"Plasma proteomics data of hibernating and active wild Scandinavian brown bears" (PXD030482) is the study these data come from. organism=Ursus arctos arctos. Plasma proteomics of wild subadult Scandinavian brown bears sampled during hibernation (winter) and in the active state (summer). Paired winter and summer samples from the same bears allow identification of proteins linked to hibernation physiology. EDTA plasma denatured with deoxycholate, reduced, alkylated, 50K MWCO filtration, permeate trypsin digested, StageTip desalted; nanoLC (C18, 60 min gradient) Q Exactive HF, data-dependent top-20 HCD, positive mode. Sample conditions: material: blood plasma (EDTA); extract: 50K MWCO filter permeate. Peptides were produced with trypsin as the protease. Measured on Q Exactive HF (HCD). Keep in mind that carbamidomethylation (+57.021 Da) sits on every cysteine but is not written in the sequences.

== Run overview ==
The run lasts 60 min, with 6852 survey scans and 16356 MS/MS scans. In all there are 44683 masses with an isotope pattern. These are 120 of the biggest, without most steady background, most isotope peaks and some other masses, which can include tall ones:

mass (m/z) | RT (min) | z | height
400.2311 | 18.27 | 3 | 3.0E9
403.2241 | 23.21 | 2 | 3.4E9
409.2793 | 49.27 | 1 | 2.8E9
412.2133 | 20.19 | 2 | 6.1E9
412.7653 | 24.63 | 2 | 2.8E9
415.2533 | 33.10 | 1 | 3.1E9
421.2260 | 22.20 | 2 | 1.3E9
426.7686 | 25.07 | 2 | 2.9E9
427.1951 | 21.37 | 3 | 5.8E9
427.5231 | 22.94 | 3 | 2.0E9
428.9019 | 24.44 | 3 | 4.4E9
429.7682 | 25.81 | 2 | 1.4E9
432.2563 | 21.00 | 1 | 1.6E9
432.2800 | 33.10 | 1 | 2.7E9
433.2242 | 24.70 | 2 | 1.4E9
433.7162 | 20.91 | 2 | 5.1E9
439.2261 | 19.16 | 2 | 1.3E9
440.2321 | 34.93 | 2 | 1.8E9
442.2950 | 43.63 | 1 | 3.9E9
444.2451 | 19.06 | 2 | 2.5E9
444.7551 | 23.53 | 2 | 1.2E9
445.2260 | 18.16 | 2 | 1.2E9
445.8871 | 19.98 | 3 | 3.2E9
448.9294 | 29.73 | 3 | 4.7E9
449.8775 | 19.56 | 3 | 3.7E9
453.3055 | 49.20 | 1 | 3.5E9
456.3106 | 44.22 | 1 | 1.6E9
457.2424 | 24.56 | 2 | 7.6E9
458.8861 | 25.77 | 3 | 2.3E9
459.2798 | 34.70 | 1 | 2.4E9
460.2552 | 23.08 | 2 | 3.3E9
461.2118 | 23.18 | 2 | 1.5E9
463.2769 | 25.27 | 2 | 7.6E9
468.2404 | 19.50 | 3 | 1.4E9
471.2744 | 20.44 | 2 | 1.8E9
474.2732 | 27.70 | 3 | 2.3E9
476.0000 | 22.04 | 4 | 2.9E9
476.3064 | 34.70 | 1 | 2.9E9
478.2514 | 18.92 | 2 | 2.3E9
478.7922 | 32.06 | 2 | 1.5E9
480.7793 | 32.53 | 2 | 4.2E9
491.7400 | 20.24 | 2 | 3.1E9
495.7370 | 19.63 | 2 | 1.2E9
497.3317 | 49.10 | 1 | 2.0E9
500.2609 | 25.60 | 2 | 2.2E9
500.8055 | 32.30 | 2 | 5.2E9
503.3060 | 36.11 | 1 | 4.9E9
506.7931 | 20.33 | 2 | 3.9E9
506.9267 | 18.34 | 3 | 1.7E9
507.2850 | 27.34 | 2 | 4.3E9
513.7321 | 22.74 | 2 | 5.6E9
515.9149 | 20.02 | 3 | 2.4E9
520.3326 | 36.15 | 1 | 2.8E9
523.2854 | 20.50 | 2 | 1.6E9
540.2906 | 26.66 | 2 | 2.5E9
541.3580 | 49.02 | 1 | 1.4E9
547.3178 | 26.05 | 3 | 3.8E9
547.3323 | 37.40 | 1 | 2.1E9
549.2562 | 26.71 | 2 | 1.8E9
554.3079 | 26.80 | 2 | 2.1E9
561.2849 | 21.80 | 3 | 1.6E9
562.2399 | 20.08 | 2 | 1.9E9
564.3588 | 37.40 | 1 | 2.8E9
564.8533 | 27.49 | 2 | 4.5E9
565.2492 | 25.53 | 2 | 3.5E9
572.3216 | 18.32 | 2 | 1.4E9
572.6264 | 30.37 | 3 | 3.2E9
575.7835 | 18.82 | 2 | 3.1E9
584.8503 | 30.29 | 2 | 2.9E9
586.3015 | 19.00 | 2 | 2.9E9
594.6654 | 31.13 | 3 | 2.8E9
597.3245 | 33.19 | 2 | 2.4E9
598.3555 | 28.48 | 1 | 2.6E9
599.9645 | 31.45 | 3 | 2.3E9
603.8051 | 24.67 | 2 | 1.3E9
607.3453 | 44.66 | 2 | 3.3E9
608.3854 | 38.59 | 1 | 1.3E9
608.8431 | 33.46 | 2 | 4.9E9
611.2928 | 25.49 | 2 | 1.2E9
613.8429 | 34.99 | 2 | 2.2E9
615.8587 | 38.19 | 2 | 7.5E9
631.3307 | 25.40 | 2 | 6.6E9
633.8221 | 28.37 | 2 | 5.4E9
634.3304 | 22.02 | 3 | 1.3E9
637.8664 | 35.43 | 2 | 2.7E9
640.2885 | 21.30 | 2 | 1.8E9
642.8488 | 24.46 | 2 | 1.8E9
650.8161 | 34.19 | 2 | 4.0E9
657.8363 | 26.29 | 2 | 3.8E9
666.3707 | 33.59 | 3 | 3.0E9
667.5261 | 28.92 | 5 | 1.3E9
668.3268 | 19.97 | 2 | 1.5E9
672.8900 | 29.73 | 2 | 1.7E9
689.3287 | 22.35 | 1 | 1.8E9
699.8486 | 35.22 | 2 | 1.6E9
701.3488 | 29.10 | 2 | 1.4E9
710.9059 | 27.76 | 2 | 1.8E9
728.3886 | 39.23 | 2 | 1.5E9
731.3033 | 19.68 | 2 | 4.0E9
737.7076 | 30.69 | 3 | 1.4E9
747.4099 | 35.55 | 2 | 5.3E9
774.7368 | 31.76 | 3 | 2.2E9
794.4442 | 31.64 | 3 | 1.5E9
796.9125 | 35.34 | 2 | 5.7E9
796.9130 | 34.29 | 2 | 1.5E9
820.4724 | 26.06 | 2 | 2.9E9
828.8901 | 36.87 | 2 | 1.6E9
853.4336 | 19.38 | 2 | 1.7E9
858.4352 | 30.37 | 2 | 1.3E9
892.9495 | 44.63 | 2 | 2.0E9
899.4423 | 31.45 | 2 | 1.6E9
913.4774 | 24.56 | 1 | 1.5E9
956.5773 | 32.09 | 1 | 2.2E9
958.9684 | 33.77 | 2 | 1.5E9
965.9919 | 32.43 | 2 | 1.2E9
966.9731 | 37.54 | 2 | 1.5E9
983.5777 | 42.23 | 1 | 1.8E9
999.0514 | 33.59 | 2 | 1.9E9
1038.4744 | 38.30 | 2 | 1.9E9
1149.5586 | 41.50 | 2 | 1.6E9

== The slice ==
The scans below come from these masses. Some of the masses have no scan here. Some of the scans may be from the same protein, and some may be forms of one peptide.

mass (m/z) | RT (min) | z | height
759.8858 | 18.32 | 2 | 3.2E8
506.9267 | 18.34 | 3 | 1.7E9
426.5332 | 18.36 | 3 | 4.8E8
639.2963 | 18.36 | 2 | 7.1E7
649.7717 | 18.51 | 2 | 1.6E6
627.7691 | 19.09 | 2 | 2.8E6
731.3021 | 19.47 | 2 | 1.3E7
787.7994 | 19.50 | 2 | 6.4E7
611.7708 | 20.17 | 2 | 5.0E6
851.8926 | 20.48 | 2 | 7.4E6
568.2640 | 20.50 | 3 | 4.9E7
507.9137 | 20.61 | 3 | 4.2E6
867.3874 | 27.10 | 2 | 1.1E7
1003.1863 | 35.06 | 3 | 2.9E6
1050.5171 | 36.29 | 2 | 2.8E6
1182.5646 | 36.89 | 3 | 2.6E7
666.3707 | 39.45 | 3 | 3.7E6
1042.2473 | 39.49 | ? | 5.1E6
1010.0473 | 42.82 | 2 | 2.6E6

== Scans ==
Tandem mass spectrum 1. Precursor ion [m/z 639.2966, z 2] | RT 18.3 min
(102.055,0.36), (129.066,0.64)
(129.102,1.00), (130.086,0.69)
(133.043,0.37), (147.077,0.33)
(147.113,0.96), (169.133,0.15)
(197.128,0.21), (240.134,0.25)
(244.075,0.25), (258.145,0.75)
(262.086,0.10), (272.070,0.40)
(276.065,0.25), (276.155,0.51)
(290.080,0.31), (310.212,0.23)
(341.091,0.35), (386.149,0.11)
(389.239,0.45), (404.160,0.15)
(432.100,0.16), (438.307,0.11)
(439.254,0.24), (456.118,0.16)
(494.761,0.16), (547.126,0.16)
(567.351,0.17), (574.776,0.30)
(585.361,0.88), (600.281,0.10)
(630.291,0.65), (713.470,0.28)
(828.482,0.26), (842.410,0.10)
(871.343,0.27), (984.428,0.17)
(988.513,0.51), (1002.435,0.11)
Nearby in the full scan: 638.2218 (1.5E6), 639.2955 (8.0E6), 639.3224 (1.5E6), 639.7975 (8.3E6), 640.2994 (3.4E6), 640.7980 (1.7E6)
Peak assignments: 147.113: y1; 276.155: y2; 389.239: y3; 585.361: y5; 828.482: y7; 988.513: y8; 494.761: y8^2; 574.776: y9^2; 290.080: b2; 1002.435: b8; 129.102: y1-H2O; 130.086: y1-NH3; 258.145: y2-H2O; 567.351: y5-H2O; 272.070: b2-H2O; 432.100: b3-H2O; 547.126: b4-H2O; 871.343: b7-H2O; 984.428: b8-H2O; 102.055: a1; 262.086: a2; 630.291: p-H2O^2; 169.133: PV-CO internal; 197.128: PV internal; 276.065: CD internal; 310.212: PVL internal; 404.160: CDK internal; 438.307: KPVL internal; 439.254: PVLE internal; 133.043: Imm-C(cam)
Top candidate: ECCDKPVLEK (99%)
From: Albumin (ALB, A0A384C9B0, Ursus maritimus)

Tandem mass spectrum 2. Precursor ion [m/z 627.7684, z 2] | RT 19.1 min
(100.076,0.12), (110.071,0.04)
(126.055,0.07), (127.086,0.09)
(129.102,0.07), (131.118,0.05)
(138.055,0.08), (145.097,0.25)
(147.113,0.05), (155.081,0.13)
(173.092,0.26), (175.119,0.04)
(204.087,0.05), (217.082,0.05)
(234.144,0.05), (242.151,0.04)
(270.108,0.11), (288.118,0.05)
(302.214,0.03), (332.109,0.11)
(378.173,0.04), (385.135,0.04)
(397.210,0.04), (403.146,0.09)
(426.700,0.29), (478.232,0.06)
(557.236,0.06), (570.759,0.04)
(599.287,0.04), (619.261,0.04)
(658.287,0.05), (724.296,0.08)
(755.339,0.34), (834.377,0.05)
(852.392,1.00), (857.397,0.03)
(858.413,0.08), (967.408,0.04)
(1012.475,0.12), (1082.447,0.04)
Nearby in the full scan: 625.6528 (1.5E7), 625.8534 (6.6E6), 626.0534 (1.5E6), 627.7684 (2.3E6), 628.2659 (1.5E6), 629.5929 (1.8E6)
Peak assignments: 147.113: y1; 234.144: y2; 397.210: y3; 557.236: y4; 658.287: y5; 755.339: y6; 378.173: y6^2; 852.392: y7; 426.700: y7^2; 1082.447: y9; 173.092: b2; 288.118: b3; 403.146: b4; 129.102: y1-H2O; 834.377: y7-H2O; 155.081: b2-H2O; 270.108: b3-H2O; 385.135: b4-H2O; 145.097: a2; 619.261: p-NH3^2; 217.082: TD internal; 332.109: TDD internal
Top candidate: ATDDPPTCYSK (99%)
From: Albumin (ALB, A0A384C9B0, Ursus maritimus)

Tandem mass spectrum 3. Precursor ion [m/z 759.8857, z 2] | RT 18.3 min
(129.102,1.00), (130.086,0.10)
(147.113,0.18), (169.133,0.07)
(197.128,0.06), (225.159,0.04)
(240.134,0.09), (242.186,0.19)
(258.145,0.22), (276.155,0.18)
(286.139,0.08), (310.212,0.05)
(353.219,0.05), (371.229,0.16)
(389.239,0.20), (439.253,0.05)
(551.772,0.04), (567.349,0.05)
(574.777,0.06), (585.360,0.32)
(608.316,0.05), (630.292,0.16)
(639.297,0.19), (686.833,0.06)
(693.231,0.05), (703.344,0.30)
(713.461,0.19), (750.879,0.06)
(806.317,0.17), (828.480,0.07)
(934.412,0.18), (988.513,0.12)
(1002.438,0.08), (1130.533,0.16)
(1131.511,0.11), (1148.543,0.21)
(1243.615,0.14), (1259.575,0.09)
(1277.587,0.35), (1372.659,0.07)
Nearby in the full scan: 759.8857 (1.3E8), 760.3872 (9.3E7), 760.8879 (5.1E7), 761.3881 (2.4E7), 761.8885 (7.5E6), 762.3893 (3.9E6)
Relative to scan 1, this peptide measures about 241.18 Da heavier. Shared peaks include scan 1's y1, y2, y3, y5, y7, y8 and y9^2. Shifted by that mass: scan 1's b8 to 1243.615 (b10 here).
Peak assignments: 147.113: y1; 276.155: y2; 389.239: y3; 585.360: y5; 713.461: y6; 828.480: y7; 988.513: y8; 1148.543: y9; 574.777: y9^2; 1277.587: y10; 639.297: y10^2; 703.344: y11^2; 242.186: b2; 371.229: b3; 806.317: b6; 934.412: b7; 1130.533: b9; 1243.615: b10; 1372.659: b11; 686.833: b11^2; 129.102: y1-H2O; 130.086: y1-NH3; 258.145: y2-H2O; 567.349: y5-H2O; 1131.511: y9-NH3; 1259.575: y10-H2O; 630.292: y10-H2O^2; 225.159: b2-NH3; 353.219: b3-H2O; 750.879: p-H2O^2; 169.133: PV-CO internal; 197.128: PV internal; 310.212: PVL internal; 439.253: PVLE internal
Top candidate: LKECCDKPVLEK (99%)
From: Albumin (ALB, A0A384C9B0, Ursus maritimus)

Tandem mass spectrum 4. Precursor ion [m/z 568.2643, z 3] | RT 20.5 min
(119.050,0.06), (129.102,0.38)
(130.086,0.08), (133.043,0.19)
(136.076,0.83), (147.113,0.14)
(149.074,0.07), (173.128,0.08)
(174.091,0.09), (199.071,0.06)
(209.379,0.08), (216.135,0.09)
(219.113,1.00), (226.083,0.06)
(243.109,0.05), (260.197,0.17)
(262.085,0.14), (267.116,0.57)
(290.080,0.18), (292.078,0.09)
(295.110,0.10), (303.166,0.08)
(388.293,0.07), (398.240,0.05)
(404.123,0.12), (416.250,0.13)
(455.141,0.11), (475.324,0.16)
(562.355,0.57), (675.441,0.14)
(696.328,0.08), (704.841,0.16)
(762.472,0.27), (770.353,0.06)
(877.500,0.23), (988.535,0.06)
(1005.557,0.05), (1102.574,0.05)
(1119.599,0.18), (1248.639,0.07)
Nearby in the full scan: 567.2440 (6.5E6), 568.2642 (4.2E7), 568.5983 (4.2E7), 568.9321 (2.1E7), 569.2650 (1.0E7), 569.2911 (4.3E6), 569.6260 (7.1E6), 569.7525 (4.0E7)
Peak assignments: 147.113: y1; 260.197: y2; 388.293: y3; 475.324: y4; 562.355: y5; 675.441: y6; 762.472: y7; 877.500: y8; 1005.557: y9; 1119.599: y10; 1248.639: y11; 704.841: y12^2; 770.353: y13^2; 295.110: b2; 455.141: b3; 129.102: y1-H2O; 130.086: y1-NH3; 988.535: y9-NH3; 1102.574: y10-NH3; 696.328: y12-NH3^2; 267.116: a2; 216.135: SK internal; 243.109: NQ internal; 262.085: CE-CO internal; 290.080: CE internal; 292.078: MC internal; 303.166: SSK internal; 404.123: CEN internal; 416.250: ISSK internal; 133.043: Imm-C(cam); 136.076: Imm-Y
Top candidate: YMCENQDSISSKLK (99%)
From: Albumin (ALB, A0A384C9B0, Ursus maritimus)

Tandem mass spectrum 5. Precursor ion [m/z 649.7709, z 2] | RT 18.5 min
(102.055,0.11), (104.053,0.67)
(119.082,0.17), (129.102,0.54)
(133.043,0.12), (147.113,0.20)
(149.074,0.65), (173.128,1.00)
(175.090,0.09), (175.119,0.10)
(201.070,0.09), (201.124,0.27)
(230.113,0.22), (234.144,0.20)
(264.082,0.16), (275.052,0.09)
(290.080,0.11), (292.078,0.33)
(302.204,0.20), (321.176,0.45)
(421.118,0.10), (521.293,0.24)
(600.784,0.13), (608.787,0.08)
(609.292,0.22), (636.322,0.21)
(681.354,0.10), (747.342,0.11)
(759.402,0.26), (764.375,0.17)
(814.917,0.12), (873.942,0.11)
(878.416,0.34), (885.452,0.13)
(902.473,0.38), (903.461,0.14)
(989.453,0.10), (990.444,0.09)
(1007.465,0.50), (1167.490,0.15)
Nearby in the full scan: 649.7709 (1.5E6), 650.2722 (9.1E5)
Peak assignments: 147.113: y1; 234.144: y2; 321.176: y3; 521.293: y5; 636.322: y6; 764.375: y7; 878.416: y8; 1007.465: y9; 1167.490: y10; 292.078: b2; 421.118: b3; 129.102: y1-H2O; 747.342: y7-NH3; 989.453: y9-H2O; 990.444: y9-NH3; 264.082: a2; 173.128: SI-CO internal; 201.124: SI internal; 290.080: CE internal; 102.055: Imm-E; 104.053: Imm-M; 133.043: Imm-C(cam)
Top candidate: MCENQDSISSK (99%)
From: Albumin (ALB, A0A384C9B0, Ursus maritimus)

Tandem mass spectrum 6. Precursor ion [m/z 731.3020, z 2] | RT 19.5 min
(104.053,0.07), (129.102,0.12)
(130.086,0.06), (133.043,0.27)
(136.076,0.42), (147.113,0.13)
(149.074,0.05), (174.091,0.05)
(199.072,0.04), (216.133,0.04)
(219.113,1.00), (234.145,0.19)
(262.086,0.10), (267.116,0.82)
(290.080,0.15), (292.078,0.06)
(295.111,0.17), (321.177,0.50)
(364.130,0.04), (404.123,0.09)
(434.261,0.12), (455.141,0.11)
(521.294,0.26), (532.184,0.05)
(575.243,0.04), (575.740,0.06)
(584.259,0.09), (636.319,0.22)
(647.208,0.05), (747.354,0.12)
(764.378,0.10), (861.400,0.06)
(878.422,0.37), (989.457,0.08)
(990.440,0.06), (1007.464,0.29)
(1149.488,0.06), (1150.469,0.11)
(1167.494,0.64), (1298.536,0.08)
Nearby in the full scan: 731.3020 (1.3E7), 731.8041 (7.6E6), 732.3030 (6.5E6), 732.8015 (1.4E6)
Against scan 5, the neutral mass is about 163.06 Da heavier. The peaks in common include scan 5's y2, y3, y5, y6, y7, y8, y9 and y10. Shifted by that mass: that scan's b2 to 455.141 (b3 here).
Peak assignments: 147.113: y1; 234.145: y2; 321.177: y3; 434.261: y4; 521.294: y5; 636.319: y6; 764.378: y7; 878.422: y8; 1007.464: y9; 1167.494: y10; 1298.536: y11; 295.111: b2; 455.141: b3; 129.102: y1-H2O; 130.086: y1-NH3; 216.133: y2-H2O; 747.354: y7-NH3; 861.400: y8-NH3; 989.457: y9-H2O; 990.440: y9-NH3; 1149.488: y10-H2O; 1150.469: y10-NH3; 575.243: y10-H2O^2; 575.740: y10-NH3^2; 267.116: a2; 262.086: CE-CO internal; 290.080: CE internal; 292.078: MC internal; 404.123: CEN internal; 532.184: CENQ internal; 104.053: Imm-M; 133.043: Imm-C(cam); 136.076: Imm-Y
Top candidate: YMCENQDSISSK (99%)
From: Albumin (ALB, A0A384C9B0, Ursus maritimus)

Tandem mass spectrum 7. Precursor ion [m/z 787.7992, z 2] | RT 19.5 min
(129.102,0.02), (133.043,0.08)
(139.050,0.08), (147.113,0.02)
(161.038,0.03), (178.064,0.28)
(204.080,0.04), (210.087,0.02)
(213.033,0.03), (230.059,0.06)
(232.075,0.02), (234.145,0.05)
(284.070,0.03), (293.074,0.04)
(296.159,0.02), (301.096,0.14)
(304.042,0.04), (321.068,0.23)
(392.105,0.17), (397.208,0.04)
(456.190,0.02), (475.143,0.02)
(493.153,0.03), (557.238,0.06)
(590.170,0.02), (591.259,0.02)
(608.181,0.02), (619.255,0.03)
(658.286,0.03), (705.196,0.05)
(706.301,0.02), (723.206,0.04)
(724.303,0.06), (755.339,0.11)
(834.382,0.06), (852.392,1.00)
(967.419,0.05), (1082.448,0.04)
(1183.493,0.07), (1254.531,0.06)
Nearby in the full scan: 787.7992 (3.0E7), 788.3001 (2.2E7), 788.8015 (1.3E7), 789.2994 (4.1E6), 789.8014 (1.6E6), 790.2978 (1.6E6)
Against scan 2, this peptide measures about 320.06 Da heavier. The peaks in common include that scan's y1, y2, y3, y4, y5, y6, y7 and y9. Shifted by that mass: that scan's b2 to 493.153 (b4 here), b3 to 608.181 (b5 here), b4 to 723.206 (b6 here).
Peak assignments: 147.113: y1; 234.145: y2; 397.208: y3; 557.238: y4; 658.286: y5; 755.339: y6; 852.392: y7; 967.419: y8; 1082.448: y9; 1183.493: y10; 1254.531: y11; 321.068: b2; 392.105: b3; 493.153: b4; 608.181: b5; 723.206: b6; 129.102: y1-H2O; 834.382: y7-H2O; 619.255: y11-NH3^2; 475.143: b4-H2O; 590.170: b5-H2O; 705.196: b6-H2O; 133.043: a1; 293.074: a2; 204.080: CA-CO internal; 232.075: CA internal; 296.159: PPT internal; 456.190: PPTC internal
Top candidate: CCATDDPPTCYSK (99%)
From: Albumin (ALB, A0A384C9B0, Ursus maritimus)

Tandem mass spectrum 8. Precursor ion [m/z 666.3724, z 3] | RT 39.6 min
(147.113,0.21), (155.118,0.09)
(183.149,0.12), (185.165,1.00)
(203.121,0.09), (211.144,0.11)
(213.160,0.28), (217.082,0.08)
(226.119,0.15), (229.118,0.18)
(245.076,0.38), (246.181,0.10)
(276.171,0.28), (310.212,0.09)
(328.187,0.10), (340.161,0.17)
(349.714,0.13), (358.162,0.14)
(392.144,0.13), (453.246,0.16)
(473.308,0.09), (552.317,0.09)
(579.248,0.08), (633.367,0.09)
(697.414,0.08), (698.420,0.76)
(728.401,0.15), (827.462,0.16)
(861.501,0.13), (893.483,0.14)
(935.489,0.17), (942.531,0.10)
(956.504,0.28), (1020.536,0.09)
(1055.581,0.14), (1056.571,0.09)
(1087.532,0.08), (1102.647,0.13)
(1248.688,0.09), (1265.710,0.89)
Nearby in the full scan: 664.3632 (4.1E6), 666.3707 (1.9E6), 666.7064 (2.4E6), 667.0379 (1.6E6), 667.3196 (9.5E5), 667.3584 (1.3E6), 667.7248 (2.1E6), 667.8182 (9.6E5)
Peak assignments: 147.113: y1; 246.181: y2; 473.308: y4; 698.420: y6; 349.714: y6^2; 827.462: y7; 956.504: y8; 1055.581: y9; 1265.710: y11; 213.160: b2; 328.187: b3; 942.531: b8; 1248.688: y11-NH3; 185.165: a2; 183.149: PL-CO internal; 211.144: PL internal; 217.082: DE-CO internal; 226.119: PQ internal; 229.118: LD internal; 245.076: DE internal; 276.171: FK internal; 310.212: PLV internal; 340.161: PQN internal; 358.162: LDE internal; 392.144: DEF internal; 453.246: PQNL internal; 552.317: PQNLV internal
Top candidate: VLDEFKPLVEEPQNLVK (99%)
From: Albumin (ALB, A0A384C9B0, Ursus maritimus)

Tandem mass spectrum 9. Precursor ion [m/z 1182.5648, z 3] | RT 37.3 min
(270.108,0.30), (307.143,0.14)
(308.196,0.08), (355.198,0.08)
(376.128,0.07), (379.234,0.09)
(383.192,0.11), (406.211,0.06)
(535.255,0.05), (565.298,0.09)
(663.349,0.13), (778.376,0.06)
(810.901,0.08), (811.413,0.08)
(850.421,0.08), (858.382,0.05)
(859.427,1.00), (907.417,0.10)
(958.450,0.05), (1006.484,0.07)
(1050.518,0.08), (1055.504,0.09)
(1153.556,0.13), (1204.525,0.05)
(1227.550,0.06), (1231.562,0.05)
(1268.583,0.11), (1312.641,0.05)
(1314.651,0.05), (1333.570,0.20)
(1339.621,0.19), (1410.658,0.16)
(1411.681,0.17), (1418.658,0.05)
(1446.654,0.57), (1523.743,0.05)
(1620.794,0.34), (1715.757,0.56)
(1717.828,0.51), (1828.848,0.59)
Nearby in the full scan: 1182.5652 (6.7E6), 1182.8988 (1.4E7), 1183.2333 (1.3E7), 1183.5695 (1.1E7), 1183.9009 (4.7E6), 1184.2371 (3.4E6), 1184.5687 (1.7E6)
Peak assignments: 307.143: y2; 406.211: y3; 535.255: y4; 663.349: y5; 778.376: y6; 907.417: y7; 1006.484: y8; 1153.556: y9; 1268.583: y10; 1339.621: y11; 1410.658: y12; 1523.743: y13; 1620.794: y14; 810.901: y14^2; 859.427: y15^2; 1050.518: y19^2; 376.128: b3; 1204.525: b10; 1333.570: b11; 1446.654: b12; 1715.757: b15; 858.382: b15^2; 1828.848: b16; 850.421: y15-H2O^2; 1418.658: a12; 270.108: PGD internal; 308.196: LPP internal; 379.234: PPLA internal; 383.192: LPGD internal; 565.298: PPLAAD internal
Top candidate: SQCLSEVERDELPGDLPPLAADFVEDKEVCK (99%)
From: Albumin (ALB, A0A384C9B0, Ursus maritimus)

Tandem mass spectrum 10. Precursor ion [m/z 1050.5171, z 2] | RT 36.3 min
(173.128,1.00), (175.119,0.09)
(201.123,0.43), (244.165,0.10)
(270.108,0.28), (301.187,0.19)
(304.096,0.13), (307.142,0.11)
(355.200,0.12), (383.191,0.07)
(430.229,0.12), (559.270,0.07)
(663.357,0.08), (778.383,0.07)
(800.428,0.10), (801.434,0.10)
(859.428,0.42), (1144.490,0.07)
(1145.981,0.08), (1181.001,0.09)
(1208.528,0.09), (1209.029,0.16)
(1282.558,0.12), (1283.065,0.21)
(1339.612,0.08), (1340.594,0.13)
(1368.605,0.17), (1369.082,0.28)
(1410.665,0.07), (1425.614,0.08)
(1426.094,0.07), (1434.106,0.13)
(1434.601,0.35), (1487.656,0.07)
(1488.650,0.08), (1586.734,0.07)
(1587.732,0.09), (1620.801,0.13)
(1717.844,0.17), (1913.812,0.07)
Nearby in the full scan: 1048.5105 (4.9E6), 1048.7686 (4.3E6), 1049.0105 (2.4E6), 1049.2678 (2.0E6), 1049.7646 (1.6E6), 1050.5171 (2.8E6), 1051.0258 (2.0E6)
Compared with scan 9, the neutral mass is about 1445.65 Da lighter. Shared peaks include that scan's y2, y5, y6, y11, y12, y14 and y15^2. Moved by the same mass: that scan's b15 to 270.108 (b3 here), b16 to 383.191 (b4 here).
Peak assignments: 307.142: y2; 663.357: y5; 778.383: y6; 1339.612: y11; 1410.665: y12; 1620.801: y14; 1717.844: y15; 859.428: y15^2; 270.108: b3; 383.191: b4; 355.200: a4
Top candidate: PGDLPPLAADFVEDKEVCK (90%)
From: Albumin (ALB, A0A384C9B0, Ursus maritimus)

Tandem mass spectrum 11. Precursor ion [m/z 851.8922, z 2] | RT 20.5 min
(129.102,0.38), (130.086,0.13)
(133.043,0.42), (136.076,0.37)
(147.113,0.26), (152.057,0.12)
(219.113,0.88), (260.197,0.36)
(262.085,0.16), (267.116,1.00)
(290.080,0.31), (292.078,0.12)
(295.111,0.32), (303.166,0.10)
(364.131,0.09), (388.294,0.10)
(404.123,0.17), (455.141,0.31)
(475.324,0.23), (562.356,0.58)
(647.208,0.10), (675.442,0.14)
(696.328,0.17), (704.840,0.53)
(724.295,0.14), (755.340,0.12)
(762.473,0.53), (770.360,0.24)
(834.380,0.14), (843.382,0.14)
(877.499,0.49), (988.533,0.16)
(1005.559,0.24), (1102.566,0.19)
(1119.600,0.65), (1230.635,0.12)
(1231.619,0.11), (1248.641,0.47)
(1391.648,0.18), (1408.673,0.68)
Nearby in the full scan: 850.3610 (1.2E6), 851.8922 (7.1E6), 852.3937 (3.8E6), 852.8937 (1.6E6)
The same neutral mass as scan 4, at another charge and at about the same time. Shared peaks include scan 4's y6, y7, y8, y9, y10, y11, y12^2 and y13^2.
Peak assignments: 147.113: y1; 260.197: y2; 388.294: y3; 475.324: y4; 562.356: y5; 675.442: y6; 762.473: y7; 877.499: y8; 1005.559: y9; 1119.600: y10; 1248.641: y11; 1408.673: y12; 704.840: y12^2; 770.360: y13^2; 295.111: b2; 455.141: b3; 129.102: y1-H2O; 130.086: y1-NH3; 988.533: y9-NH3; 1102.566: y10-NH3; 1230.635: y11-H2O; 1231.619: y11-NH3; 1391.648: y12-NH3; 696.328: y12-NH3^2; 267.116: a2; 843.382: p-NH3^2; 262.085: CE-CO internal; 290.080: CE internal; 292.078: MC internal; 303.166: SSK internal; 404.123: CEN internal; 133.043: Imm-C(cam); 136.076: Imm-Y
Top candidate: YMCENQDSISSKLK (99%)
From: Albumin (ALB, A0A384C9B0, Ursus maritimus)

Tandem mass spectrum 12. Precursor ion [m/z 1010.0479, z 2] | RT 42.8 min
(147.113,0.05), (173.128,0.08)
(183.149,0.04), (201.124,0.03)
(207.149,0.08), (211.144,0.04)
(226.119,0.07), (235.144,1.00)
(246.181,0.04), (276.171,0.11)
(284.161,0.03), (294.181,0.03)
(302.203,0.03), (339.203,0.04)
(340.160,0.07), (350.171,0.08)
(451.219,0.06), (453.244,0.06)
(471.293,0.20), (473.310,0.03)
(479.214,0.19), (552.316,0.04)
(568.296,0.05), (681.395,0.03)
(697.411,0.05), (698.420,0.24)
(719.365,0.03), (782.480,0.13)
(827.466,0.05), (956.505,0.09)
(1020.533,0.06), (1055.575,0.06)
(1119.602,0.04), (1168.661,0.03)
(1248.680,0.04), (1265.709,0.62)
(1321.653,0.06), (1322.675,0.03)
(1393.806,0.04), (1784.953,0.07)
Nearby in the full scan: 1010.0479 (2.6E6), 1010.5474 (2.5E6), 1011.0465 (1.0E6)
Peak assignments: -
Top candidate: no peptide assigned

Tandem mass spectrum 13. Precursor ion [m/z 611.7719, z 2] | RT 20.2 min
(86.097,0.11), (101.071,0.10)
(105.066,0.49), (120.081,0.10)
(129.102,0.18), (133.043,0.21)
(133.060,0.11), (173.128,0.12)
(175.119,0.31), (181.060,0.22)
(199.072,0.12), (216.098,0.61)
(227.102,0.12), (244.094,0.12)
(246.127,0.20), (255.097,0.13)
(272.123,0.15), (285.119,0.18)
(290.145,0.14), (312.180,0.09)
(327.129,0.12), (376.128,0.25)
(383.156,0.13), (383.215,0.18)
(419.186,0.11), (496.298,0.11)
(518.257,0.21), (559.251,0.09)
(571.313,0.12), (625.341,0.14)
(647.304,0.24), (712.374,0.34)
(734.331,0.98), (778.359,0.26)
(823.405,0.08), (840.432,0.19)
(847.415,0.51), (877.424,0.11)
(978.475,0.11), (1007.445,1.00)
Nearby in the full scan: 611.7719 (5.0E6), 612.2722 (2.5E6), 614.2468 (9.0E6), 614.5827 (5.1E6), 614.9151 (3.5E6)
Peak assignments: 290.145: y2; 419.186: y3; 518.257: y4; 647.304: y5; 734.331: y6; 847.415: y7; 1007.445: y8; 216.098: b2; 376.128: b3; 559.251: y9-H2O^2; 199.072: b2-NH3; 86.097: Imm-L/I; 101.071: Imm-Q; 133.043: Imm-C(cam)
Top candidate: SQCLSEVERD (99%)
From: Albumin (ALB, A0A384C9B0, Ursus maritimus)

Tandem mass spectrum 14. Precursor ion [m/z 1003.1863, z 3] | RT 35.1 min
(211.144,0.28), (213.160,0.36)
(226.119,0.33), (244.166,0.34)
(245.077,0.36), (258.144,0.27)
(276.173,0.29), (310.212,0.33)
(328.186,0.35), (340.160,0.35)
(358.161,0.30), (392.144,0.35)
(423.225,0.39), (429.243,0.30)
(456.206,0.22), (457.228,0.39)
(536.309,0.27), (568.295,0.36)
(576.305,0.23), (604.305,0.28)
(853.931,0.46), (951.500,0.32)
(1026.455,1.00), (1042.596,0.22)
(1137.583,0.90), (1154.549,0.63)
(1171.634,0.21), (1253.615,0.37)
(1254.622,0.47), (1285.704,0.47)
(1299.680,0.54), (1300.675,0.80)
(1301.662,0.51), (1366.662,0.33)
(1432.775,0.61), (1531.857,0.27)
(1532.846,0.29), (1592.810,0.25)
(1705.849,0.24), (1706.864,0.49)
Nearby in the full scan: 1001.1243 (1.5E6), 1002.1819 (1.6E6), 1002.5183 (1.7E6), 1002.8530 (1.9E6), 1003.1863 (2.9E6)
Peak assignments: 423.225: y3; 536.309: y4; 1026.455: y8; 1154.549: y9; 1253.615: y10; 1705.849: y14; 213.160: b2; 328.186: b3; 457.228: b4; 1299.680: b11; 258.144: y2-H2O; 310.212: PLV internal; 340.160: PQN internal; 358.161: LDE internal; 392.144: DEF internal; 429.243: VKSN internal; 568.295: PLVEE internal; 1254.622: y10 13C; 1300.675: b11 13C; 1706.864: y14 13C
Top candidate: VLDEFKPLVEEPQNLVKSNCELFEK as its M+3 isotope (45%) or VLDEFKPLVEEPQN(+0.98)LVKSNCELFEK as its M+2 isotope (30%) or VLDEFKPLVEEPQ(+0.98)NLVKSNCELFEK as its M+2 isotope (15%)
Deamidation and a 13C precursor both add about 1 Da.
From: Albumin (ALB, A0A384C9B0, Ursus maritimus)

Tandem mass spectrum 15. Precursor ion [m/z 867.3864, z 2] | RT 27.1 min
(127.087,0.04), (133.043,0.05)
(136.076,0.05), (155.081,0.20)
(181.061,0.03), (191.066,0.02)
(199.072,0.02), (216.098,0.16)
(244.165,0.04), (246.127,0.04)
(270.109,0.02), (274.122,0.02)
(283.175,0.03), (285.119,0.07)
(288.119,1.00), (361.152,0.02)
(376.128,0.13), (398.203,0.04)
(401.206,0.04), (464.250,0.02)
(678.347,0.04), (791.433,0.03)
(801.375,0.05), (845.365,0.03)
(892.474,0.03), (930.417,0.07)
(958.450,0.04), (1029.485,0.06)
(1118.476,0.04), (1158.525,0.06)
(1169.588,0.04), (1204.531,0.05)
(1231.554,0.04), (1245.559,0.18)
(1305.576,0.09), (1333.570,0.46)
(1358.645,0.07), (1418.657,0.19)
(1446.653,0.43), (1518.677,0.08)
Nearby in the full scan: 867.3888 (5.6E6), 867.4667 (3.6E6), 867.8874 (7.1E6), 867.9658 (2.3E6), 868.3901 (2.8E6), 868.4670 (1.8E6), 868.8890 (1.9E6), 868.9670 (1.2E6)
Against scan 13, the neutral mass is about 511.23 Da heavier. The peaks in common include scan 13's b2 and b3. Moved by the same mass: scan 13's y2 to 801.375 (y7 here), y3 to 930.417 (y8 here), y4 to 1029.485 (y9 here), y5 to 1158.525 (y10 here), y6 to 1245.559 (y11 here).
Peak assignments: 191.066: y2; 288.119: y3; 401.206: y4; 801.375: y7; 930.417: y8; 1029.485: y9; 1158.525: y10; 1245.559: y11; 1358.645: y12; 1518.677: y13; 216.098: b2; 376.128: b3; 1204.531: b10; 1333.570: b11; 1446.653: b12; 270.109: y3-H2O; 199.072: b2-NH3; 1305.576: a11; 1418.657: a12; 127.087: PG-CO internal; 155.081: PG internal; 246.127: CL-CO internal; 274.122: CL internal; 361.152: CLS internal; 133.043: Imm-C(cam)
Top candidate: SQCLSEVERDELPGD (99%)
From: Albumin (ALB, A0A384C9B0, Ursus maritimus)

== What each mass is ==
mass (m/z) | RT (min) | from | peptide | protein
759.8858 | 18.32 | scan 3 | LKECCDKPVLEK | ALB
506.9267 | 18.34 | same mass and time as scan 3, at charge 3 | LKECCDKPVLEK | ALB
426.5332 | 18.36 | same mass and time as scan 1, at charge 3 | ECCDKPVLEK | ALB
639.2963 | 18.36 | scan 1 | ECCDKPVLEK | ALB
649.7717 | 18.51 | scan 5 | MCENQDSISSK | ALB
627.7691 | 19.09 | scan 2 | ATDDPPTCYSK | ALB
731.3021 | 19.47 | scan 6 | YMCENQDSISSK | ALB
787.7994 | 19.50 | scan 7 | CCATDDPPTCYSK | ALB
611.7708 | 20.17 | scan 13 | SQCLSEVERD | ALB
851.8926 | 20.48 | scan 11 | YMCENQDSISSKLK | ALB
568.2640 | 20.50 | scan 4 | YMCENQDSISSKLK | ALB
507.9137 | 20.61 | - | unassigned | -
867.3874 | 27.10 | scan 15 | SQCLSEVERDELPGD | ALB
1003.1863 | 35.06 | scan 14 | VLDEFKPLVEEPQNLVKSNCELFEK as its M+3 isotope (uncertain) | ALB
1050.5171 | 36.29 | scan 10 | PGDLPPLAADFVEDKEVCK | ALB
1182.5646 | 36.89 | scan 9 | SQCLSEVERDELPGDLPPLAADFVEDKEVCK | ALB
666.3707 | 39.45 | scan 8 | VLDEFKPLVEEPQNLVK | ALB
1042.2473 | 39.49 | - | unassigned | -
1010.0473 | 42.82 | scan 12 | unassigned | -

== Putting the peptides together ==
- Scans 1, 2, 3, 4, 5, 6, 7, 8, 9, 10, 11, 13, 14 and 15: 13 peptides of Albumin (ALB, A0A384C9B0, Ursus maritimus). These scans cover residues 287-341 and 384-421 of its 608 residues.